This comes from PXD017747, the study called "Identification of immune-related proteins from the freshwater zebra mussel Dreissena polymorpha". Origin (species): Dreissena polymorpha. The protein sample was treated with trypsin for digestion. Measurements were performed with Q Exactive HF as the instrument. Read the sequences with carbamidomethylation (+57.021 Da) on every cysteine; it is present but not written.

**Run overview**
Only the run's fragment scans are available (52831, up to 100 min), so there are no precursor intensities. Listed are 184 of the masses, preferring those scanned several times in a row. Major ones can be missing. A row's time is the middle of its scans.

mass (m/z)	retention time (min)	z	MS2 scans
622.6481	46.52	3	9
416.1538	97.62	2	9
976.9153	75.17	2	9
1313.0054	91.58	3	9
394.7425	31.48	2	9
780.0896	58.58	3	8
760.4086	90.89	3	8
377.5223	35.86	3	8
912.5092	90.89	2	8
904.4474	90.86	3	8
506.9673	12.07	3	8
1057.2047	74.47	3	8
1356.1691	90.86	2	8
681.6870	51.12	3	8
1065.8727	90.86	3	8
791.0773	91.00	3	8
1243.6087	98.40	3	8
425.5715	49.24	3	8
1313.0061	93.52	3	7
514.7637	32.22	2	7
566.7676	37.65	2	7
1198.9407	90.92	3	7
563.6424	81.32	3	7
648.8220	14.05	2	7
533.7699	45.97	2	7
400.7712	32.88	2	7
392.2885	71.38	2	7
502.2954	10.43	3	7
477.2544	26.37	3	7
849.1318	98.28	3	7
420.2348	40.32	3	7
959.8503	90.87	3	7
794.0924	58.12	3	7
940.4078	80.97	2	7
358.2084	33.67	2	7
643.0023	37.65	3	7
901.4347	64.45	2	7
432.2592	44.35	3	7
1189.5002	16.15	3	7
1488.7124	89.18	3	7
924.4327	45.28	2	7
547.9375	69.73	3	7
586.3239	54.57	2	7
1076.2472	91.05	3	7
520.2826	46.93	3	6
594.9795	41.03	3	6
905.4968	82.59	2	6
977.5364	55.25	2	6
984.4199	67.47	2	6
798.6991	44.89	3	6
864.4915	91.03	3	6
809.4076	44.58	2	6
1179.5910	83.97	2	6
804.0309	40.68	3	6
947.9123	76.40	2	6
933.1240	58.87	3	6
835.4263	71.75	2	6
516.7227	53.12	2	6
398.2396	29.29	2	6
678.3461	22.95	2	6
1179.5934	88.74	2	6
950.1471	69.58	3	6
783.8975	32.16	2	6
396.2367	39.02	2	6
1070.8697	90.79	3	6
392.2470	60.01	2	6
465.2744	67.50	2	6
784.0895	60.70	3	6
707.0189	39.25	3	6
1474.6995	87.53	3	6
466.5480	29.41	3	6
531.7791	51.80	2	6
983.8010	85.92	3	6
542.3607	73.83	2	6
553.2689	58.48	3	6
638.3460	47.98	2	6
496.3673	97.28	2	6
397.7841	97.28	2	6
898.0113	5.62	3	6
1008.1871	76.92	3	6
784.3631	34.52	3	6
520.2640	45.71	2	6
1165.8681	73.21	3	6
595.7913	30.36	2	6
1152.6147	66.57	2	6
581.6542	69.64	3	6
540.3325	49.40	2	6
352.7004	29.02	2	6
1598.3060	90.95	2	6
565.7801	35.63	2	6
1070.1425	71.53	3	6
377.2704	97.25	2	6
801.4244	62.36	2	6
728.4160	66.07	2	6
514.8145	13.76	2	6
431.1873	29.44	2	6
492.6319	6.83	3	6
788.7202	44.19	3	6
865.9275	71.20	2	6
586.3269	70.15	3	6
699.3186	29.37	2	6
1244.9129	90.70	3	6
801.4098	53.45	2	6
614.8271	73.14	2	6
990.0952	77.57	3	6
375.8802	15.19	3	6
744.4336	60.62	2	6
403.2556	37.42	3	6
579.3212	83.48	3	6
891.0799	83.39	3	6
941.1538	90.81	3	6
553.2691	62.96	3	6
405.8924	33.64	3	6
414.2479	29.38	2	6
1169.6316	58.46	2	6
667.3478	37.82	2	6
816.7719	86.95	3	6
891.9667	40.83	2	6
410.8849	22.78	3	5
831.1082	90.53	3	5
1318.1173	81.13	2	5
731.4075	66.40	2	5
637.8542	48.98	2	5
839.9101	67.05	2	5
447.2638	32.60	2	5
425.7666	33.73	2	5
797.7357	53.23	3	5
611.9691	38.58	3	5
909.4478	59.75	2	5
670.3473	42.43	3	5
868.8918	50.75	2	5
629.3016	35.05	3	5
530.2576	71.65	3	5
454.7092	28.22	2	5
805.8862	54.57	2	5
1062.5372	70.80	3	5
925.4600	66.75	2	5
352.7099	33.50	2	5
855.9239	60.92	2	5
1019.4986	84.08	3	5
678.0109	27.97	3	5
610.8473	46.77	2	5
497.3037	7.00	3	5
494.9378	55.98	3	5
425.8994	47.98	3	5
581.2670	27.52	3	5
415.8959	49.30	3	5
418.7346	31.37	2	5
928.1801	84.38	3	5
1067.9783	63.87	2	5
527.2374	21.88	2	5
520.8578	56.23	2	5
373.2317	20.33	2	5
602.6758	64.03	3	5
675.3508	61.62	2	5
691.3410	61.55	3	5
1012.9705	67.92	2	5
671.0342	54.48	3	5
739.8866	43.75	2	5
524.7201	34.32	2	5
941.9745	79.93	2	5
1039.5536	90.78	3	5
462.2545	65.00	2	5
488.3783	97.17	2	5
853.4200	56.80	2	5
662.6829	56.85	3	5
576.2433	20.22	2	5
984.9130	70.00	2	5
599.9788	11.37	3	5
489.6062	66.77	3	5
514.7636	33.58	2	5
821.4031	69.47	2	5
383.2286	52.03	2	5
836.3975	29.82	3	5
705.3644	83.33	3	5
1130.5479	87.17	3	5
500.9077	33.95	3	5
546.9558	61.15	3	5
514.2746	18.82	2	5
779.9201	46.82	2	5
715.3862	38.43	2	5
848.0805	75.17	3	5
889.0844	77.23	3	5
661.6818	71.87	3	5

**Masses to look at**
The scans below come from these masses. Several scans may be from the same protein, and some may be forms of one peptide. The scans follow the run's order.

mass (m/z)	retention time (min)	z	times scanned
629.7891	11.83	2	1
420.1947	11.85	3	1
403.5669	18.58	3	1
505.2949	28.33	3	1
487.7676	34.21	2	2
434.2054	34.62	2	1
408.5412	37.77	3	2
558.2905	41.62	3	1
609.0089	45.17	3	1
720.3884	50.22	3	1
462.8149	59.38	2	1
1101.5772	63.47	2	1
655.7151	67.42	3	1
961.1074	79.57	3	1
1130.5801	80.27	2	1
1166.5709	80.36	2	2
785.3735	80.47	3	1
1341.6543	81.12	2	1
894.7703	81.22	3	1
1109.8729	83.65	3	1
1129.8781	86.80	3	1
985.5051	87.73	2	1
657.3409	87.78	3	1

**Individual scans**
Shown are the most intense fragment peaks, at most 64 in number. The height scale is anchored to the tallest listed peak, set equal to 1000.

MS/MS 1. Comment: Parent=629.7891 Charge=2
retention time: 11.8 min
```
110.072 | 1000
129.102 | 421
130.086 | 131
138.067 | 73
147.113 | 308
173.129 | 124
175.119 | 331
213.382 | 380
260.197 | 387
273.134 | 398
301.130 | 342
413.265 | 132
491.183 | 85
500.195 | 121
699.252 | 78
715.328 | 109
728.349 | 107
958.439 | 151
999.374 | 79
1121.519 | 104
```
Fragment ions: 147.113: y1; 260.197: y2; 728.349: y6; 958.439: y8; 1121.519: y9; 301.130: b2; 999.374: b8; 500.195: b8^2; 129.102: y1-H2O; 130.086: y1-NH3; 491.183: b8-H2O^2; 273.134: a2; 110.072: imm(H)
Candidate: HYTEHTDDIK - confident
Protein: Echinoderm microtubule-associated protein-like 2 (DPMN_101980, A0A9D4LKE9)

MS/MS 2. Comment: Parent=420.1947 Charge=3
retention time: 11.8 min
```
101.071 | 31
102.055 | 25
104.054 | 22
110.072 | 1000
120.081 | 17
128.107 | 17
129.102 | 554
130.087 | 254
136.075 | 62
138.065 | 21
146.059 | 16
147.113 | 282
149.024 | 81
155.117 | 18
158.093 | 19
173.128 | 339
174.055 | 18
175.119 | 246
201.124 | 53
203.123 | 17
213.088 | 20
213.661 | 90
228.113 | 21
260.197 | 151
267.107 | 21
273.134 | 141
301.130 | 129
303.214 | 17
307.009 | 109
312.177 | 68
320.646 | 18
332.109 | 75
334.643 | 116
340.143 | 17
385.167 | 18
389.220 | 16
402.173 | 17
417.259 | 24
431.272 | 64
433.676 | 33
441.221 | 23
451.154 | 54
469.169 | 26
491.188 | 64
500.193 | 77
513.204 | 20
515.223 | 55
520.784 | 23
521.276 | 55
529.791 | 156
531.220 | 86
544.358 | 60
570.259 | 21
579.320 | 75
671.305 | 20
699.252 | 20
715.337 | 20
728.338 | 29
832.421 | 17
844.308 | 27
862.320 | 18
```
The same neutral mass as scan 1, at another charge and at about the same time. Shared peaks include that scan's b2, b8^2, y1 and y2.
Fragment ions: 147.113: y1; 260.197: y2; 301.130: b2; 402.173: b3; 531.220: b4; 334.643: b5^2; 385.167: b6^2; 500.193: b8^2; 129.102: y1-H2O; 130.087: y1-NH3; 513.204: b4-H2O; 433.676: b7-H2O^2; 491.188: b8-H2O^2; 273.134: a2; 267.107: internal EH; 332.109: internal TDD; 469.169: internal HTDD; 102.055: imm(E); 110.072: imm(H); 136.075: imm(Y)
Candidate: HYTEHTDDIK - confident
Protein: Echinoderm microtubule-associated protein-like 2 (DPMN_101980, A0A9D4LKE9)

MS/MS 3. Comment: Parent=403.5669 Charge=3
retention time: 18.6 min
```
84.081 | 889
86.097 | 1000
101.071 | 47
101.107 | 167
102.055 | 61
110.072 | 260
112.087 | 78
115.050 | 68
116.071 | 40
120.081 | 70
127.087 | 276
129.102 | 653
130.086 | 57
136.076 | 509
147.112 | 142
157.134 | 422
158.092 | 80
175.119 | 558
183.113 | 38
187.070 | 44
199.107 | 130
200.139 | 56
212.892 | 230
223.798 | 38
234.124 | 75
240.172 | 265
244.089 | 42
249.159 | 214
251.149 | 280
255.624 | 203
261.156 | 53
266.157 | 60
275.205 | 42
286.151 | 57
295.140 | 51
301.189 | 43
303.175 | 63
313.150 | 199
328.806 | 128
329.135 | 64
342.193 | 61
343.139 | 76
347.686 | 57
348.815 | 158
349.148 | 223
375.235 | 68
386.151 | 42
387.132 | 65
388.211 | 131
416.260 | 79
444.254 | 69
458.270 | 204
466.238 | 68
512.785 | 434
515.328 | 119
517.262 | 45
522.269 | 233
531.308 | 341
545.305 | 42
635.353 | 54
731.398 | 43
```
Fragment ions: 175.119: y1; 303.175: y2; 416.260: y3; 515.328: y4; 731.398: y6; 444.254: y7^2; 512.785: y8^2; 342.193: y8^3; 347.686: b6^2; 158.092: y1-NH3; 286.151: y2-NH3; 388.211: b7-H2O^2; 157.134: a2; 86.097: imm(L/I); 101.071: imm(Q); 110.072: imm(H); 112.087: imm(R-NH3)
Candidate: ALHRTDVLQR - confident
Protein: Alanine--tRNA ligase (DPMN_169393, A0A9D4DV47)

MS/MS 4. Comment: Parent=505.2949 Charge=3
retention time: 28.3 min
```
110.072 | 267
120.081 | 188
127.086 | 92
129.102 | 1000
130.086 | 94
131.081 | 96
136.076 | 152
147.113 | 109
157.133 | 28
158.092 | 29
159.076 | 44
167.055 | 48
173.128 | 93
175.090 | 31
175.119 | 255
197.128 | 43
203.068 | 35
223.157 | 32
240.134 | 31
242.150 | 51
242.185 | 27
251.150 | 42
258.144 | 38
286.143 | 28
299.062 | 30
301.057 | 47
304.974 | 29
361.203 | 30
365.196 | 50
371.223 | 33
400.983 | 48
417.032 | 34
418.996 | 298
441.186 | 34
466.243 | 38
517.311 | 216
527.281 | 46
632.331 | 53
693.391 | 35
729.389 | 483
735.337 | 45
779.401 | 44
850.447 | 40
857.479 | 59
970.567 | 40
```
Fragment ions: 175.119: y1; 517.311: y4; 632.331: y5; 729.389: y6; 365.196: y6^2; 857.479: y7; 970.567: y8; 693.391: y12^2; 158.092: y1-NH3; 286.143: b3-NH3; 527.281: b5-NH3
Candidate: KSSIQLKPDTLQR - confident
Protein: SH2 domain-containing protein (DPMN_110729, A0A9D4QNB0)

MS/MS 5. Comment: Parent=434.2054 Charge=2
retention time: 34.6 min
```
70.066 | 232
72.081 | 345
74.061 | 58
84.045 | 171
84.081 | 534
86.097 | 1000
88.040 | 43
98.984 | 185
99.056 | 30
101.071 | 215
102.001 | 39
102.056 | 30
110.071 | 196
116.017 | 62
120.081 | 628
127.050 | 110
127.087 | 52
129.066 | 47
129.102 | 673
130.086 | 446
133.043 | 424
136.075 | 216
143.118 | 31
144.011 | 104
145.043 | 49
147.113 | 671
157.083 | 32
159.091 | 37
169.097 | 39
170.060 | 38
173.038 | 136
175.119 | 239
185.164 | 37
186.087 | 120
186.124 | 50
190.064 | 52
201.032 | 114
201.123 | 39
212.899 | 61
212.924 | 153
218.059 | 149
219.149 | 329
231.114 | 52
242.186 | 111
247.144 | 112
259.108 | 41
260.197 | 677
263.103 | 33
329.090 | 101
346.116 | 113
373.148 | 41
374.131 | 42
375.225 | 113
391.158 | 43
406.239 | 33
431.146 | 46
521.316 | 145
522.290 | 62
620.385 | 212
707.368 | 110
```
Fragment ions: 147.113: y1; 260.197: y2; 375.225: y3; 522.290: y4; 707.368: y6; 218.059: b2; 346.116: b3; 129.102: y1-H2O; 130.086: y1-NH3; 242.186: y2-H2O; 329.090: b3-NH3; 133.043: a1; 190.064: a2; 186.087: internal GQ; 263.103: internal FD; 391.158: internal QFD; 84.045: imm(Q-NH3); 84.081: imm(K-NH3); 86.097: imm(L/I); 88.040: imm(D); 101.071: imm(Q); 120.081: imm(F)
Candidate: CGQFDLK - confident
Protein: Glycoside hydrolase family 38 N-terminal domain-containing protein (DPMN_140453, A0A9D4JLR3)

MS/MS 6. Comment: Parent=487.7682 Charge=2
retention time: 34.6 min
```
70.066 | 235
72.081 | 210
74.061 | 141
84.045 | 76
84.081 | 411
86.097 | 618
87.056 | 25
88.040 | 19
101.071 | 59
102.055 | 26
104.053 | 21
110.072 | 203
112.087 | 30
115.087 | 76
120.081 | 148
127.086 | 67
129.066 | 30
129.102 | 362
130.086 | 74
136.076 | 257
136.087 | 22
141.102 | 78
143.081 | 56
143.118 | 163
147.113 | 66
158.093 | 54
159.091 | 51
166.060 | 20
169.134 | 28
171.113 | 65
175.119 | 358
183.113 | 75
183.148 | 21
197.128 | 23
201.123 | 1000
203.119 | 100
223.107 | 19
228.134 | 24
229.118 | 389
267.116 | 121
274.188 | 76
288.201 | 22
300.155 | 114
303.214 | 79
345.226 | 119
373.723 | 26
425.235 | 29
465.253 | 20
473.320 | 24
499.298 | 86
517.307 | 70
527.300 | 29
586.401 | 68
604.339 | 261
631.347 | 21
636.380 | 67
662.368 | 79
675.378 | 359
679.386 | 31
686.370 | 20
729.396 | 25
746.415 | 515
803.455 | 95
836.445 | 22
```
Fragment ions: 175.119: y1; 288.201: y2; 517.307: y4; 604.339: y5; 675.378: y6; 746.415: y7; 229.118: b2; 300.155: b3; 158.093: y1-NH3; 499.298: y4-H2O; 729.396: y7-NH3; 88.040: a1; 201.123: a2; 115.087: internal AA-CO; 143.081: internal AA; 74.061: imm(T); 84.045: imm(Q-NH3); 86.097: imm(L/I); 101.071: imm(Q); 112.087: imm(R-NH3)
Candidate: DLAASQTLR - confident
Protein: Programmed cell death protein 10 dimerisation domain-containing protein (DPMN_132282, A0A9D4FRA2)

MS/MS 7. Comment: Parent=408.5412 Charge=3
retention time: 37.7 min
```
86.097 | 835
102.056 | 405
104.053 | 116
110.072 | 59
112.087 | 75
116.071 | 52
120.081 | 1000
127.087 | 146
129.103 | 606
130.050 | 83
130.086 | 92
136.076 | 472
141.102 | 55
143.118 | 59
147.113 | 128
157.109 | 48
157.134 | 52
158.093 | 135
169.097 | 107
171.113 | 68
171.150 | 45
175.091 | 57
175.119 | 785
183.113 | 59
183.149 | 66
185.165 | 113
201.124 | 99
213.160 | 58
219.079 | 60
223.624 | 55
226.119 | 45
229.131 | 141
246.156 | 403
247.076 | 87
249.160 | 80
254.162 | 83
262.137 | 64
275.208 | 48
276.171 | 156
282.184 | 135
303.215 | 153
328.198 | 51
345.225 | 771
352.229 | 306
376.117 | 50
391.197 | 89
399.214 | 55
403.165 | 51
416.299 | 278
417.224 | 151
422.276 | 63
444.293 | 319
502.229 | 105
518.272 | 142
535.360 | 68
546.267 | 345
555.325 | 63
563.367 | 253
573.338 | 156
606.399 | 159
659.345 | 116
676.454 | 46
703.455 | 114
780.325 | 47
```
Fragment ions: 175.119: y1; 246.156: y2; 345.225: y3; 444.293: y4; 573.338: y5; 276.171: b2; 391.197: b3; 780.325: b6; 157.109: y1-H2O; 158.093: y1-NH3; 229.131: y2-NH3; 328.198: y3-NH3; 555.325: y5-H2O; 376.117: internal DME; 102.056: imm(E); 104.053: imm(M); 112.087: imm(R-NH3); 120.081: imm(F)
Candidate: FKDMEEVVAR - confident
Protein: Omega-crystallin (DPMN_143512, A0A9D4GGH5)

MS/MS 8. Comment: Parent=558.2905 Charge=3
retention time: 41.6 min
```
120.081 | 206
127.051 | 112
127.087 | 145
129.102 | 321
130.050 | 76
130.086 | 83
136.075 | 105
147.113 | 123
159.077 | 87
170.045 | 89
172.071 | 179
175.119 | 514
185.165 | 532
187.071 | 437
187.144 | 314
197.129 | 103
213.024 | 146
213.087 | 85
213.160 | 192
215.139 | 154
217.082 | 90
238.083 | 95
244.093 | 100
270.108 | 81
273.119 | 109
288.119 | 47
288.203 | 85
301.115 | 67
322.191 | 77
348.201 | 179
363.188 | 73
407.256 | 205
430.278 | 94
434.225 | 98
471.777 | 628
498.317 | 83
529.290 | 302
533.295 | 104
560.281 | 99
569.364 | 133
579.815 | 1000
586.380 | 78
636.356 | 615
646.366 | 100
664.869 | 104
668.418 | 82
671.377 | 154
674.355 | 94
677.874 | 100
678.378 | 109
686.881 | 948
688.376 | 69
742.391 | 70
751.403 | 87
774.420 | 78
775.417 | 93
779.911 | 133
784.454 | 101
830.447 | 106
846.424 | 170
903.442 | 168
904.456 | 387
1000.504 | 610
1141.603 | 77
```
Fragment ions: 175.119: y1; 586.380: y5; 407.256: y7^2; 471.777: y8^2; 529.290: y9^2; 579.815: y10^2; 636.356: y11^2; 686.881: y12^2; 751.403: y13^2; 779.911: y14^2; 172.071: b3; 301.115: b4; 498.317: y4-NH3; 668.418: y6-NH3; 1141.603: y10-NH3; 677.874: y12-H2O^2; 742.391: y13-H2O^2; 273.119: a4; 159.077: internal GE-CO; 187.071: internal GE; 187.144: internal TL-CO; 197.129: internal TL-H2O; 215.139: internal TL; 217.082: internal TD; 244.093: internal GGE; 270.108: internal GET-H2O; 288.119: internal GET; 678.378: y12-H2O^2 13C
Candidate: GGGETLTDEQVAALRR - confident
Protein: MICOS complex subunit MIC19 (DPMN_005345, A0A9D4MQ29)

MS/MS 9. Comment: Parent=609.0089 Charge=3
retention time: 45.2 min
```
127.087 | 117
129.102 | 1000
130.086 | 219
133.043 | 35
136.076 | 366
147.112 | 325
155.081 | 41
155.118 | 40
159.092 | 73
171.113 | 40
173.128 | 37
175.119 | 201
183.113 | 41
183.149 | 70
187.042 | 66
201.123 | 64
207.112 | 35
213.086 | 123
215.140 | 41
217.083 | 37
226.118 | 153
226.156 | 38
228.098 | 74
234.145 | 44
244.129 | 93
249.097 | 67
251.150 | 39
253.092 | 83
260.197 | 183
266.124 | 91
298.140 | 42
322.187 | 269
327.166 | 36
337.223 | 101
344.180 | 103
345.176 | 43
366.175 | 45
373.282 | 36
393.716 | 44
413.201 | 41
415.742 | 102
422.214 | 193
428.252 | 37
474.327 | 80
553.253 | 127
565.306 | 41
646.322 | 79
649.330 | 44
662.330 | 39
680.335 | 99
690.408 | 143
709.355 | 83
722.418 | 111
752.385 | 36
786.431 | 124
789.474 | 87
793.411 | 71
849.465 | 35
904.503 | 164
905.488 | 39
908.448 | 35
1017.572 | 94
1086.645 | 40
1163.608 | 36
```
Fragment ions: 147.112: y1; 260.197: y2; 373.282: y3; 474.327: y4; 690.408: y6; 789.474: y7; 904.503: y8; 1017.572: y9; 428.252: b4; 565.306: b5; 680.335: b6; 129.102: y1-H2O; 130.086: y1-NH3; 183.113: b2-NH3; 298.140: b3-NH3; 662.330: b6-H2O; 344.180: internal ETL; 366.175: internal DLH
Candidate: KADLHDKLDVSETLLK - confident
Protein: Programmed cell death protein 10 dimerisation domain-containing protein (DPMN_132282, A0A9D4FRA2)

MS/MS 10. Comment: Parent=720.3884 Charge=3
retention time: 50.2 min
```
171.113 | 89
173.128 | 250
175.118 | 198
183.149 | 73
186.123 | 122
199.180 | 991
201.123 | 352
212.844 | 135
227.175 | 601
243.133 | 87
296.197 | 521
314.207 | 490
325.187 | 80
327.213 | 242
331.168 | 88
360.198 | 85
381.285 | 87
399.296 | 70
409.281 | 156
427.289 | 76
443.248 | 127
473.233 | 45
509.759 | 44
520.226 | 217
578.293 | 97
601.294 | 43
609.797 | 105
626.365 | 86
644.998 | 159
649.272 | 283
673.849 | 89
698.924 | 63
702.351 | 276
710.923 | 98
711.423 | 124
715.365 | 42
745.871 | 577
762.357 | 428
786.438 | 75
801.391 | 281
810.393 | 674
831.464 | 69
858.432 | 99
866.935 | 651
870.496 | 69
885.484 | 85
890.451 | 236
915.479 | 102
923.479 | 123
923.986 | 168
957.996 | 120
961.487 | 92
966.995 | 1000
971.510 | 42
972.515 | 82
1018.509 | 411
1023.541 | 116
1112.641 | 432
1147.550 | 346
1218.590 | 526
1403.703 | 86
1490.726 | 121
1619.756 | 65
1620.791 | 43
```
Fragment ions: 175.118: y1; 360.198: y4; 520.226: y5; 649.272: y6; 762.357: y7; 890.451: y8; 961.487: y9; 1018.509: y10; 509.759: y10^2; 1147.550: y11; 1218.590: y12; 609.797: y12^2; 673.849: y13^2; 1403.703: y14; 702.351: y14^2; 1490.726: y15; 745.871: y15^2; 810.393: y16^2; 866.935: y17^2; 923.479: y18^2; 966.995: y19^2; 644.998: y19^3; 1023.541: y20^2; 227.175: b2; 314.207: b3; 427.289: b4; 801.391: y16-H2O^2; 957.996: y19-H2O^2; 296.197: b3-H2O; 409.281: b4-H2O; 199.180: a2; 399.296: a4; 173.128: internal LS-CO; 186.123: internal GK; 201.123: internal LS; 243.133: internal IE; 443.248: internal SLIE; 923.986: y18^2 13C
Candidate: ILSLIESGKAEGAKLECGGAR - confident
Protein: Omega-crystallin (DPMN_143512, A0A9D4GGH5)

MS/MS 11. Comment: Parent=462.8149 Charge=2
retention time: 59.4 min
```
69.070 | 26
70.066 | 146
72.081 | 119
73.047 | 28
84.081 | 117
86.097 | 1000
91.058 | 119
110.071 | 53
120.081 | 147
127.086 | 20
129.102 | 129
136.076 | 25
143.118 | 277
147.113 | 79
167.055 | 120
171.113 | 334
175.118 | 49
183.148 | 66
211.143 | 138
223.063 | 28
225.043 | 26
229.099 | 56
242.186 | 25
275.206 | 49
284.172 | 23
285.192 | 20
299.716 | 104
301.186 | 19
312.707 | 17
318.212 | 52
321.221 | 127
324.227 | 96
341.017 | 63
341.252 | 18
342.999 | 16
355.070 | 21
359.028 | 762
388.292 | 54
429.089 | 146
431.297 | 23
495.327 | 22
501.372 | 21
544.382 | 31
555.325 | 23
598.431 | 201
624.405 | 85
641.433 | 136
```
Fragment ions: 147.113: y1; 318.212: y2; 431.297: y3; 544.382: y4; 641.433: y5; 321.221: y5^2; 171.113: b2; 129.102: y1-H2O; 301.186: y2-NH3; 624.405: y5-NH3; 312.707: y5-NH3^2; 143.118: a2; 183.148: internal IP-CO; 211.143: internal IP; 285.192: internal LK(carb); 324.227: internal IPL; 495.327: internal PLLK(carb); 70.066: imm(P); 72.081: imm(V); 84.081: imm(K-NH3); 86.097: imm(L/I)
Candidate: AVIPLLK(carb)K - fairly confident
Protein: Glycoside hydrolase family 38 N-terminal domain-containing protein (DPMN_140453, A0A9D4JLR3)

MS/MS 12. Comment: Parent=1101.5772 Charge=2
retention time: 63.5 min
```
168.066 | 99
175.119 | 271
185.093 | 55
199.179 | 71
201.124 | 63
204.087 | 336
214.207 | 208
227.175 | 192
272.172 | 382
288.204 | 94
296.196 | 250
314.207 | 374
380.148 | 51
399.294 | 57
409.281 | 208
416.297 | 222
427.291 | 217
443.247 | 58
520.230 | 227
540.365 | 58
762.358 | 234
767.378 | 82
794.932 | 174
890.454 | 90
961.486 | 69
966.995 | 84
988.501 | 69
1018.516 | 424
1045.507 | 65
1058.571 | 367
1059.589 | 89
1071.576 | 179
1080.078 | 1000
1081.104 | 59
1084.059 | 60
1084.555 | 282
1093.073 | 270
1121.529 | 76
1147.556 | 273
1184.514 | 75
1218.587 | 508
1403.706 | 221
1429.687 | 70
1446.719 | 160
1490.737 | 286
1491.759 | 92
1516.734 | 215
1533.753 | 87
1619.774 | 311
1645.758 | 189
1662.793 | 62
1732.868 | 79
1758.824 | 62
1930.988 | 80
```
Against scan 10, this peptide measures about 43.00 Da heavier. Shared peaks include that scan's y1, y5, y7, y8, y9, y10, y11 and y12. Shifted by that mass, divided by the ion's charge: that scan's y14 to 1446.719, y15 to 1533.753, y15^2 to 767.378, y19^2 to 988.501.
Fragment ions: 175.119: y1; 520.230: y5; 762.358: y7; 890.454: y8; 961.486: y9; 1018.516: y10; 1147.556: y11; 1218.587: y12; 1446.719: y14; 1533.753: y15; 767.378: y15^2; 1662.793: y16; 988.501: y19^2; 227.175: b2; 314.207: b3; 427.291: b4; 1429.687: y14-NH3; 1516.734: y15-NH3; 1645.758: y16-NH3; 1758.824: y17-NH3; 296.196: b3-H2O; 409.281: b4-H2O; 199.179: a2; 399.294: a4; 1093.073: prec-NH3^2; 201.124: internal LS
Candidate: ILSLIESGK(carb)AEGAKLECGGAR - fairly confident
Protein: Omega-crystallin (DPMN_143512, A0A9D4GGH5)

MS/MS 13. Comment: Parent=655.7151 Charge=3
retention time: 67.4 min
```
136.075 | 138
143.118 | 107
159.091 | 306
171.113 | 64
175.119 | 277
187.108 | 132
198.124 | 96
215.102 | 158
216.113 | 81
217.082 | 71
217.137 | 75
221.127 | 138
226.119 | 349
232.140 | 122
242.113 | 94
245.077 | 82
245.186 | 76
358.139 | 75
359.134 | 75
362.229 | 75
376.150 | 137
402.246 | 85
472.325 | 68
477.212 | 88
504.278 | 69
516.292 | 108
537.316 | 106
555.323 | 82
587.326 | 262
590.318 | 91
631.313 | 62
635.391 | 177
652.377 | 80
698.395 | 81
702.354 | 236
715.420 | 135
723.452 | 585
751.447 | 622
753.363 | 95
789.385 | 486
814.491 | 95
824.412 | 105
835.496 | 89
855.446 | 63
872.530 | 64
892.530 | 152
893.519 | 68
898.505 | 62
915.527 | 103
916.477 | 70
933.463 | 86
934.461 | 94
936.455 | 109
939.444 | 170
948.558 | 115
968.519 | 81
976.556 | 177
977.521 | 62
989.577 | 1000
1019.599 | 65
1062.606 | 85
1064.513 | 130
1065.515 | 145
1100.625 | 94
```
Fragment ions: 175.119: y1; 472.325: y4; 635.391: y5; 835.496: y7; 892.530: y8; 989.577: y9; 171.113: b2; 555.323: b5; 652.377: b6; 751.447: b7; 976.556: b9; 537.316: b10^2; 143.118: a2; 723.452: a7; 948.558: a9; 242.113: internal PGS; 136.075: imm(Y)
Candidate: GLVREPVPQPGSIYLLAR - confident
Protein: SH2 domain-containing protein (DPMN_110729, A0A9D4QNB0)

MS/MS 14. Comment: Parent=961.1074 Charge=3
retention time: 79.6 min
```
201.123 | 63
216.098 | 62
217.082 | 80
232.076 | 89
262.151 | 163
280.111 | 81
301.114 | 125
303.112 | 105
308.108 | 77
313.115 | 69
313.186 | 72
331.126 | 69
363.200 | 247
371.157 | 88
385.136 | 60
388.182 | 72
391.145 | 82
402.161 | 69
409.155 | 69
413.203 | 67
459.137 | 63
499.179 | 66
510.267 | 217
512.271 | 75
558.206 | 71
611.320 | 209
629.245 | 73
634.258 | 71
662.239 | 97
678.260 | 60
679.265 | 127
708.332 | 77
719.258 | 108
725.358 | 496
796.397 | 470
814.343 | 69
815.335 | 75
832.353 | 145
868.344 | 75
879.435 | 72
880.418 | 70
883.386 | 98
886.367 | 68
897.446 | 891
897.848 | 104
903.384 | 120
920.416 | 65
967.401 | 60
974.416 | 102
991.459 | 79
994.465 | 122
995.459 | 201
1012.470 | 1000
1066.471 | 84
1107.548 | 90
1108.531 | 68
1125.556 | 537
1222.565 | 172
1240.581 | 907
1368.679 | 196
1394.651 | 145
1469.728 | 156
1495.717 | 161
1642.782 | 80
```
Fragment ions: no assignments
Candidate: no confident match

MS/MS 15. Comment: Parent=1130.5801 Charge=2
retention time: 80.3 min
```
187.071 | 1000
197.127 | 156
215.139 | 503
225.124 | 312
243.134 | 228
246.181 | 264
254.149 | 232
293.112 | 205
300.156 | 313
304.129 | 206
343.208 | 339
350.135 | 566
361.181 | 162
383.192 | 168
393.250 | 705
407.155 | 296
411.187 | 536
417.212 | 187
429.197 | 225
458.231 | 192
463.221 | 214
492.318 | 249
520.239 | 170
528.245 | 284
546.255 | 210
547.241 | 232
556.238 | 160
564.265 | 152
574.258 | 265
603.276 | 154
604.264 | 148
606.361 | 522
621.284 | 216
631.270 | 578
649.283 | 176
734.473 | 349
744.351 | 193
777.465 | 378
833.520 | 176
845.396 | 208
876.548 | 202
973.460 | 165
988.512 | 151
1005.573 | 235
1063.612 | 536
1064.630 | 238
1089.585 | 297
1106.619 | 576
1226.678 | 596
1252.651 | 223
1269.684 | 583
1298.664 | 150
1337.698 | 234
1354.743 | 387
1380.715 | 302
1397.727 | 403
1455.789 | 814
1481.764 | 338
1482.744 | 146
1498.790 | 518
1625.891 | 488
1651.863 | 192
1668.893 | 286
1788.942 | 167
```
Fragment ions: 246.181: y2; 393.250: y3; 492.318: y4; 606.361: y5; 777.465: y6; 1005.573: y8; 1106.619: y9; 1269.684: y10; 1498.790: y12; 1668.893: y14; 243.134: b2; 300.156: b3; 429.197: b4; 649.283: b6; 1089.585: y9-NH3; 1252.651: y10-NH3; 1380.715: y11-NH3; 1481.764: y12-NH3; 1651.863: y14-NH3; 225.124: b2-H2O; 411.187: b4-H2O; 631.270: b6-H2O; 744.351: b7-H2O; 973.460: b9-H2O; 215.139: a2; 621.284: a6; 187.071: internal GE; 293.112: internal EY; 350.135: internal GEY; 407.155: internal GEYG; 463.221: internal LGEY
Candidate: ELGEYGLTQYTEVK(carb)NVFVK - fairly confident
Protein: Omega-crystallin (DPMN_143512, A0A9D4GGH5)

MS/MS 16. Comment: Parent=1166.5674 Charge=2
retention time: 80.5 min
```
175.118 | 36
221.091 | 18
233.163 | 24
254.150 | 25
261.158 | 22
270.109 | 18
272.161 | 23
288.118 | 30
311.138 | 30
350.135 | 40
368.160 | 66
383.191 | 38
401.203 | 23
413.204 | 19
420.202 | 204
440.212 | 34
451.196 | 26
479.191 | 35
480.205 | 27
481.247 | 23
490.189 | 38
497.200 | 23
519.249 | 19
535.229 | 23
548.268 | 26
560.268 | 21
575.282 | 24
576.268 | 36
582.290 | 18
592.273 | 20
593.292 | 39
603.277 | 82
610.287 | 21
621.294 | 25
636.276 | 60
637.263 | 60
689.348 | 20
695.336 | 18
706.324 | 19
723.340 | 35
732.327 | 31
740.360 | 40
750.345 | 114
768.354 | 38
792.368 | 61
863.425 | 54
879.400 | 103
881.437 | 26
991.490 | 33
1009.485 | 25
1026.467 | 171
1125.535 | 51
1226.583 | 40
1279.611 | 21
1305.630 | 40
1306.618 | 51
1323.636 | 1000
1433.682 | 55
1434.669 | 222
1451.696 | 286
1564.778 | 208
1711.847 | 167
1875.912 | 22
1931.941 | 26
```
Fragment ions: 175.118: y1; 420.202: y3; 535.229: y4; 636.276: y5; 792.368: y7; 879.400: y8; 1026.467: y9; 1125.535: y10; 1226.583: y11; 1323.636: y12; 1451.696: y13; 1564.778: y14; 1711.847: y15; 1931.941: y17; 272.161: b3; 401.203: b4; 621.294: b6; 768.354: b7; 881.437: b8; 1305.630: y12-H2O; 1306.618: y12-NH3; 1433.682: y13-H2O; 1434.669: y13-NH3; 254.150: b3-H2O; 383.191: b4-H2O; 440.212: b5-H2O; 603.277: b6-H2O; 750.345: b7-H2O; 863.425: b8-H2O; 991.490: b9-H2O; 593.292: a6; 740.360: a7; 221.091: internal GY; 233.163: internal FI-CO; 261.158: internal FI; 270.109: internal GTE-H2O; 288.118: internal GTE; 311.138: internal YF; 350.135: internal EGY; 368.160: internal GYF; 481.247: internal GYFI; 497.200: internal EGYF
Candidate: LGTEGYFIQPTVFSGVTDNMR - confident
Protein: Omega-crystallin (DPMN_143512, A0A9D4GGH5)

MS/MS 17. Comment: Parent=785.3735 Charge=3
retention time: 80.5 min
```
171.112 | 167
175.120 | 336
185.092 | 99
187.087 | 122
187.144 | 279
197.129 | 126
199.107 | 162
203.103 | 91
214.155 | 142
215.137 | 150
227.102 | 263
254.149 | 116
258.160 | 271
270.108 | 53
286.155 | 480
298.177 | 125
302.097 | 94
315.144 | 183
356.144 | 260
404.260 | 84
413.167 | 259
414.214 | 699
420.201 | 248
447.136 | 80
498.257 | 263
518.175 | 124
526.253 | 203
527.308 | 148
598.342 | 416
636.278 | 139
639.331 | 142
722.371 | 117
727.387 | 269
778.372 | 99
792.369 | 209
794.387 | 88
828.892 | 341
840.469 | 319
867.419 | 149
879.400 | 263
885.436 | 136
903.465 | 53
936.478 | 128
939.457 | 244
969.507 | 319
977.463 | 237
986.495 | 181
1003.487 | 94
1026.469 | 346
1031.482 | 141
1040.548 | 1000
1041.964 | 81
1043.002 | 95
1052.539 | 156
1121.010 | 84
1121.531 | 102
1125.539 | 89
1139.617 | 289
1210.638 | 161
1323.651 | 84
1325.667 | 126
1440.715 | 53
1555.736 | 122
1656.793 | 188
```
Fragment ions: no assignments
Candidate: unidentified

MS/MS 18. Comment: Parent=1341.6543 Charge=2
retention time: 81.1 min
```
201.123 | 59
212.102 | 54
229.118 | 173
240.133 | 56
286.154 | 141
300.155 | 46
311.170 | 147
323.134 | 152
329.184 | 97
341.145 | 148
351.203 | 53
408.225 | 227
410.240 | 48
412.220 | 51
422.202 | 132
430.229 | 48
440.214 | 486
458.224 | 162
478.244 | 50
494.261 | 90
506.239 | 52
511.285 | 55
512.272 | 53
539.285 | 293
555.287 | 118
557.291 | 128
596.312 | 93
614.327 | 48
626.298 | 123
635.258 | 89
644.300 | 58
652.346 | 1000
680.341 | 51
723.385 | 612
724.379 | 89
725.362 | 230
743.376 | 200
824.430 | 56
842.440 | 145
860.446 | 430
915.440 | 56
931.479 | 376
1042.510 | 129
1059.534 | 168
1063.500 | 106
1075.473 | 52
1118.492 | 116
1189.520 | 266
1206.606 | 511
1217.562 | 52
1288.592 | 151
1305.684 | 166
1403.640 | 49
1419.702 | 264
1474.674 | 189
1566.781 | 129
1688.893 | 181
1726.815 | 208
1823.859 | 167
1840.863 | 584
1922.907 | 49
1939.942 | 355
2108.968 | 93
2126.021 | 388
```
Fragment ions: 351.203: y3; 408.225: y4; 555.287: y5; 652.346: y6; 723.385: y7; 860.446: y8; 931.479: y9; 1059.534: y10; 1206.606: y11; 1305.684: y12; 1419.702: y13; 1566.781: y14; 1726.815: y15; 1840.863: y16; 1939.942: y17; 2126.021: y18; 1063.500: y18^2; 229.118: b2; 300.155: b3; 458.224: b5; 557.291: b6; 743.376: b7; 842.440: b8; 1042.510: y10-NH3; 1823.859: y16-NH3; 1922.907: y17-NH3; 2108.968: y18-NH3; 440.214: b5-H2O; 539.285: b6-H2O; 725.362: b7-H2O; 824.430: b8-H2O; 201.123: a2; 430.229: a5; 286.154: internal VW; 329.184: internal AGTV; 506.239: internal PFGGF
Candidate: VEAGTVWVNCFNVFQAHAPFGGFK - confident
Protein: Omega-crystallin (DPMN_143512, A0A9D4GGH5)

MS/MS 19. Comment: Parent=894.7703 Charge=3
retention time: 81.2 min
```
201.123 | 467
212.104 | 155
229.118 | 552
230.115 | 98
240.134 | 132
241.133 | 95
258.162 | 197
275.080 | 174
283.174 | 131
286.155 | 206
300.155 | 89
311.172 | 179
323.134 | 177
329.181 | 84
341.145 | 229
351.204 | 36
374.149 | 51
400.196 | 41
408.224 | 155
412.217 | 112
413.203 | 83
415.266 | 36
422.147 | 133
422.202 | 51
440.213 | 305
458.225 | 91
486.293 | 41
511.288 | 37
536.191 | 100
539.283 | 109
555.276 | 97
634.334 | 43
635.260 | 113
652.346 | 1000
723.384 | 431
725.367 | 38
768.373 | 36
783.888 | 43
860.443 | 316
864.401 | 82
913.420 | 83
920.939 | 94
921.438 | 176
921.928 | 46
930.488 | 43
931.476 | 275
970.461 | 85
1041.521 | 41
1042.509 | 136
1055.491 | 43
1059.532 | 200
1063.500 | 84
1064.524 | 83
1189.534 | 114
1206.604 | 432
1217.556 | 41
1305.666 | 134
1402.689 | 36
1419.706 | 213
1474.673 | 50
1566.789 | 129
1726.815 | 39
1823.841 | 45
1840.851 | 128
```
The same neutral mass as scan 18, at another charge and at about the same time. Shared peaks include that scan's y10, y11, y12, y13, y14, y15, y16 and y18^2.
Fragment ions: 351.204: y3; 408.224: y4; 652.346: y6; 723.384: y7; 860.443: y8; 931.476: y9; 1059.532: y10; 1206.604: y11; 1305.666: y12; 1419.706: y13; 1566.789: y14; 783.888: y14^2; 1726.815: y15; 1840.851: y16; 920.939: y16^2; 970.461: y17^2; 1063.500: y18^2; 229.118: b2; 300.155: b3; 458.225: b5; 1064.524: b19^2; 1042.509: y10-NH3; 1402.689: y13-NH3; 1823.841: y16-NH3; 440.213: b5-H2O; 539.283: b6-H2O; 725.367: b7-H2O; 1055.491: b19-H2O^2; 201.123: a2; 212.104: internal AGT-H2O; 230.115: internal AGT; 258.162: internal VW-CO; 275.080: internal NC; 286.155: internal VW; 329.181: internal AGTV; 374.149: internal VNC; 400.196: internal WVN; 422.147: internal NCF; 536.191: internal NCFN; 921.438: y16^2 13C
Candidate: VEAGTVWVNCFNVFQAHAPFGGFK - confident
Protein: Omega-crystallin (DPMN_143512, A0A9D4GGH5)

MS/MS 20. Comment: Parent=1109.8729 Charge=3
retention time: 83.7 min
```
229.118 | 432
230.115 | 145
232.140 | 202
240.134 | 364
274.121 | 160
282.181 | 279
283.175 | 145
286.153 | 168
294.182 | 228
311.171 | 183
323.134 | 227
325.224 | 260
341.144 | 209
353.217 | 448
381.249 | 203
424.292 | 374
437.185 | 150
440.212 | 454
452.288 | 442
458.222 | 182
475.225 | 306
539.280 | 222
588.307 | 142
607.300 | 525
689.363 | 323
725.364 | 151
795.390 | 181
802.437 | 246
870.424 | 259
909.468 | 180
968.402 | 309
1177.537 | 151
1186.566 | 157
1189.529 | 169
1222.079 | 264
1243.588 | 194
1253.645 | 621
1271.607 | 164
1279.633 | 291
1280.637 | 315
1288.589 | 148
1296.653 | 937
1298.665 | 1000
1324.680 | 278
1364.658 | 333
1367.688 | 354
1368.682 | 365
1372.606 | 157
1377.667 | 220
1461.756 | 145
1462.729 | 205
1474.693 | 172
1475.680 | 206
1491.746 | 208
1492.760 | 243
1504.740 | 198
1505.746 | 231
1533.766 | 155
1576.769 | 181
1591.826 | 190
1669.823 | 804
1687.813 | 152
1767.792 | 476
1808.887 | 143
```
Fragment ions: 232.140: y2; 1368.682: y13; 1505.746: y14; 1576.769: y15; 1186.566: y21^2; 1243.588: y22^2; 229.118: b2; 458.222: b5; 1279.633: y12-H2O; 1687.813: y16-NH3; 1177.537: y21-H2O^2; 440.212: b5-H2O; 539.280: b6-H2O; 725.364: b7-H2O; 1280.637: y12-H2O 13C
Candidate: VEAGTVWVNCFNVFQAHAPFGGFKM(ox)S(fo)GIGR - doubtful
Protein: Omega-crystallin (DPMN_143512, A0A9D4GGH5), if the peptide is right

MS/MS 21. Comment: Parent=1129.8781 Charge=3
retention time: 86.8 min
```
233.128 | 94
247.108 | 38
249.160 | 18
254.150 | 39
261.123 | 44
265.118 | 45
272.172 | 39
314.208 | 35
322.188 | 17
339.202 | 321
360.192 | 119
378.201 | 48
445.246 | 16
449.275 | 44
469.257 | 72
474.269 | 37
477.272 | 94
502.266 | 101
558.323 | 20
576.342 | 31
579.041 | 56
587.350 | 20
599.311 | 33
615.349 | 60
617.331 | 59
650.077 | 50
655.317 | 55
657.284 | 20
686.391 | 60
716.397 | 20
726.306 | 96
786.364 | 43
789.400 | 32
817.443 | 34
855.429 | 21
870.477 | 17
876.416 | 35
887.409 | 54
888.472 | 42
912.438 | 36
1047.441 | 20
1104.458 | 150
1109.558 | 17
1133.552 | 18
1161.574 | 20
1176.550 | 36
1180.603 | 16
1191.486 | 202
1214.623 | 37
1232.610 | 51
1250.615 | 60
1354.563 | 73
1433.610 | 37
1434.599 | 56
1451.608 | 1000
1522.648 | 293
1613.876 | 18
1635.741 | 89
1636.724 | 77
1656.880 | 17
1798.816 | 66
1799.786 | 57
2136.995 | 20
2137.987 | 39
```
Fragment ions: 322.188: y2; 469.257: y3; 655.317: y5; 786.364: y6; 887.409: y7; 1047.441: y8; 1104.458: y9; 1191.486: y10; 1354.563: y11; 1451.608: y12; 726.306: y12^2; 1522.648: y13; 1635.741: y14; 1798.816: y15; 2136.995: y18; 265.118: b2; 378.201: b3; 477.272: b4; 576.342: b5; 1250.615: b13; 1433.610: y12-H2O; 1434.599: y12-NH3; 247.108: b2-H2O; 360.192: b3-H2O; 558.323: b5-H2O; 716.397: b7-H2O; 817.443: b8-H2O; 888.472: b9-H2O; 1161.574: b12-H2O; 1232.610: b13-H2O; 449.275: a4; 233.128: internal PY-CO; 261.123: internal PY; 314.208: internal TIV; 339.202: internal PLQ; 445.246: internal YLAP; 502.266: internal PLQY; 615.349: internal PLQYL; 686.391: internal PLQYLA; 2137.987: y18 13C
Candidate: YTIVVSATASDAAPLQYLAPYSGCTMGEFFR as its M+1 isotope - confident
Protein: ATPase F1/V1/A1 complex alpha/beta subunit nucleotide-binding domain-containing protein (DPMN_112921, A0A9D4QRC8)

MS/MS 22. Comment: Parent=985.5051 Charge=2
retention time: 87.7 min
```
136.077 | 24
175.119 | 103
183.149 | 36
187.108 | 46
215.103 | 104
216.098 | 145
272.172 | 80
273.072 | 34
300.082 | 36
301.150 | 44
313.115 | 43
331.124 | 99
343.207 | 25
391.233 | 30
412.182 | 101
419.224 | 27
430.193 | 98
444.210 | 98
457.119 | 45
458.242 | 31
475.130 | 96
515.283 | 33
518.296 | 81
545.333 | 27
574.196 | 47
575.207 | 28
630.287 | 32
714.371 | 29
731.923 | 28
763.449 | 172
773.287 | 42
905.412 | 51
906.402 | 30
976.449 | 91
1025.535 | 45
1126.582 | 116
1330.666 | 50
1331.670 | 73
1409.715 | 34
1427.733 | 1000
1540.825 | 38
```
Fragment ions: 175.119: y1; 545.333: y5; 763.449: y7; 1025.535: y9; 1126.582: y10; 1330.666: y12; 1427.733: y13; 714.371: y13^2; 1540.825: y14; 215.103: b2; 430.193: b4; 1409.715: y13-H2O; 412.182: b4-H2O; 187.108: a2; 216.098: internal SQ; 313.115: internal DSQ-H2O; 331.124: internal DSQ; 444.210: internal DSQL; 1331.670: y12 13C
Candidate: VDSQLPGFTFDFASGLLR - confident
Protein: Programmed cell death protein 10 dimerisation domain-containing protein (DPMN_132282, A0A9D4FRA2)

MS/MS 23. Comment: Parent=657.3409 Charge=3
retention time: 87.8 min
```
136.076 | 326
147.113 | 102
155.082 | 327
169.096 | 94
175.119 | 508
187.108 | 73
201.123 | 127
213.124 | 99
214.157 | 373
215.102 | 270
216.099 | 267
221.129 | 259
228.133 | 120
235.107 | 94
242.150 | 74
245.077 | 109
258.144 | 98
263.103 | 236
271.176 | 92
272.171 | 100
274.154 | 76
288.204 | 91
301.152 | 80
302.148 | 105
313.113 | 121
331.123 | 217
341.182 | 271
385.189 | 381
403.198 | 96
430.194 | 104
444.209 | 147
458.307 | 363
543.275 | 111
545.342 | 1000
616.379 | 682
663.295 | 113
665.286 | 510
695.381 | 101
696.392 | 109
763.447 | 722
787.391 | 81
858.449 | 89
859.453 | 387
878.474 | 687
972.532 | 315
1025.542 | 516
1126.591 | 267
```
Same neutral mass as scan 22, at another charge and at about the same time. Recurring here: that scan's b2, b4, y1, y5, y7, y9 and y10.
Fragment ions: 175.119: y1; 288.204: y2; 458.307: y4; 545.342: y5; 616.379: y6; 763.447: y7; 878.474: y8; 1025.542: y9; 1126.591: y10; 215.102: b2; 430.194: b4; 543.275: b5; 271.176: y2-NH3; 187.108: a2; 155.082: internal PG; 214.157: internal QL-CO; 216.099: internal SQ; 235.107: internal FD-CO; 242.150: internal QL; 258.144: internal SGL; 263.103: internal FD; 302.148: internal PGF; 313.113: internal DSQ-H2O; 331.123: internal DSQ; 403.198: internal PGFT; 444.209: internal DSQL
Candidate: VDSQLPGFTFDFASGLLR - confident
Protein: Programmed cell death protein 10 dimerisation domain-containing protein (DPMN_132282, A0A9D4FRA2)

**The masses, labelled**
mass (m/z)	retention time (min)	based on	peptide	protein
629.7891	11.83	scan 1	HYTEHTDDIK	Echinoderm microtubule-associated protein-like 2 (A0A9D4LKE9)
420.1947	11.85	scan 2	HYTEHTDDIK	Echinoderm microtubule-associated protein-like 2 (A0A9D4LKE9)
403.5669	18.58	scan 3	ALHRTDVLQR	Alanine--tRNA ligase (A0A9D4DV47)
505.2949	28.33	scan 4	KSSIQLKPDTLQR	SH2 domain-containing protein (A0A9D4QNB0)
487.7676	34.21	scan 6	DLAASQTLR	Programmed cell death protein 10 dimerisation domain-containing protein (A0A9D4FRA2)
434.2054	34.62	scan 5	CGQFDLK	Glycoside hydrolase family 38 N-terminal domain-containing protein (A0A9D4JLR3)
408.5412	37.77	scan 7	FKDMEEVVAR	Omega-crystallin (A0A9D4GGH5)
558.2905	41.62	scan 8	GGGETLTDEQVAALRR	MICOS complex subunit MIC19 (A0A9D4MQ29)
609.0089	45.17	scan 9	KADLHDKLDVSETLLK	Programmed cell death protein 10 dimerisation domain-containing protein (A0A9D4FRA2)
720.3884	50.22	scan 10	ILSLIESGKAEGAKLECGGAR	Omega-crystallin (A0A9D4GGH5)
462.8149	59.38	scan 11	AVIPLLK(carb)K	Glycoside hydrolase family 38 N-terminal domain-containing protein (A0A9D4JLR3)
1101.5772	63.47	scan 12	ILSLIESGK(carb)AEGAKLECGGAR	Omega-crystallin (A0A9D4GGH5)
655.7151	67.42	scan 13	GLVREPVPQPGSIYLLAR	SH2 domain-containing protein (A0A9D4QNB0)
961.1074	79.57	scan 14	unassigned	-
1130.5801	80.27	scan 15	ELGEYGLTQYTEVK(carb)NVFVK	Omega-crystallin (A0A9D4GGH5)
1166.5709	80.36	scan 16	LGTEGYFIQPTVFSGVTDNMR	Omega-crystallin (A0A9D4GGH5)
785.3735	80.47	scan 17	unassigned	-
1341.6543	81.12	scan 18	VEAGTVWVNCFNVFQAHAPFGGFK	Omega-crystallin (A0A9D4GGH5)
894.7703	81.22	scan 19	VEAGTVWVNCFNVFQAHAPFGGFK	Omega-crystallin (A0A9D4GGH5)
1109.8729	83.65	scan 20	VEAGTVWVNCFNVFQAHAPFGGFKM(ox)S(fo)GIGR (only a guess)	Omega-crystallin (A0A9D4GGH5), if the peptide is right
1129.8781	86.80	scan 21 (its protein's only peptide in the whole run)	YTIVVSATASDAAPLQYLAPYSGCTMGEFFR as its M+1 isotope	ATPase F1/V1/A1 complex alpha/beta subunit nucleotide-binding domain-containing protein (A0A9D4QRC8) (rests on one peptide)
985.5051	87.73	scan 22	VDSQLPGFTFDFASGLLR	Programmed cell death protein 10 dimerisation domain-containing protein (A0A9D4FRA2)
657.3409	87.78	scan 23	VDSQLPGFTFDFASGLLR	Programmed cell death protein 10 dimerisation domain-containing protein (A0A9D4FRA2)

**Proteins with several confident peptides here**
- Scans 4 and 13: 2 peptides of SH2 domain-containing protein (DPMN_110729, A0A9D4QNB0). These scans cover residues 163-180 and 405-417 of its 588 residues.
- Scans 5 and 11: 2 peptides of Glycoside hydrolase family 38 N-terminal domain-containing protein (DPMN_140453, A0A9D4JLR3). These scans cover residues 187-194 and 467-473 of its 556 residues.
- Scans 6, 9, 22 and 23: 3 peptides of Programmed cell death protein 10 dimerisation domain-containing protein (DPMN_132282, A0A9D4FRA2). These scans cover residues 31-39 and 45-78 of its 214 residues.
- Scans 7, 10, 12, 15, 16, 18 and 19: 5 peptides of Omega-crystallin (DPMN_143512, A0A9D4GGH5). These scans cover residues 349-390, 406-415, 442-465 and 472-490 of its 495 residues. Scan 20 may belong here too.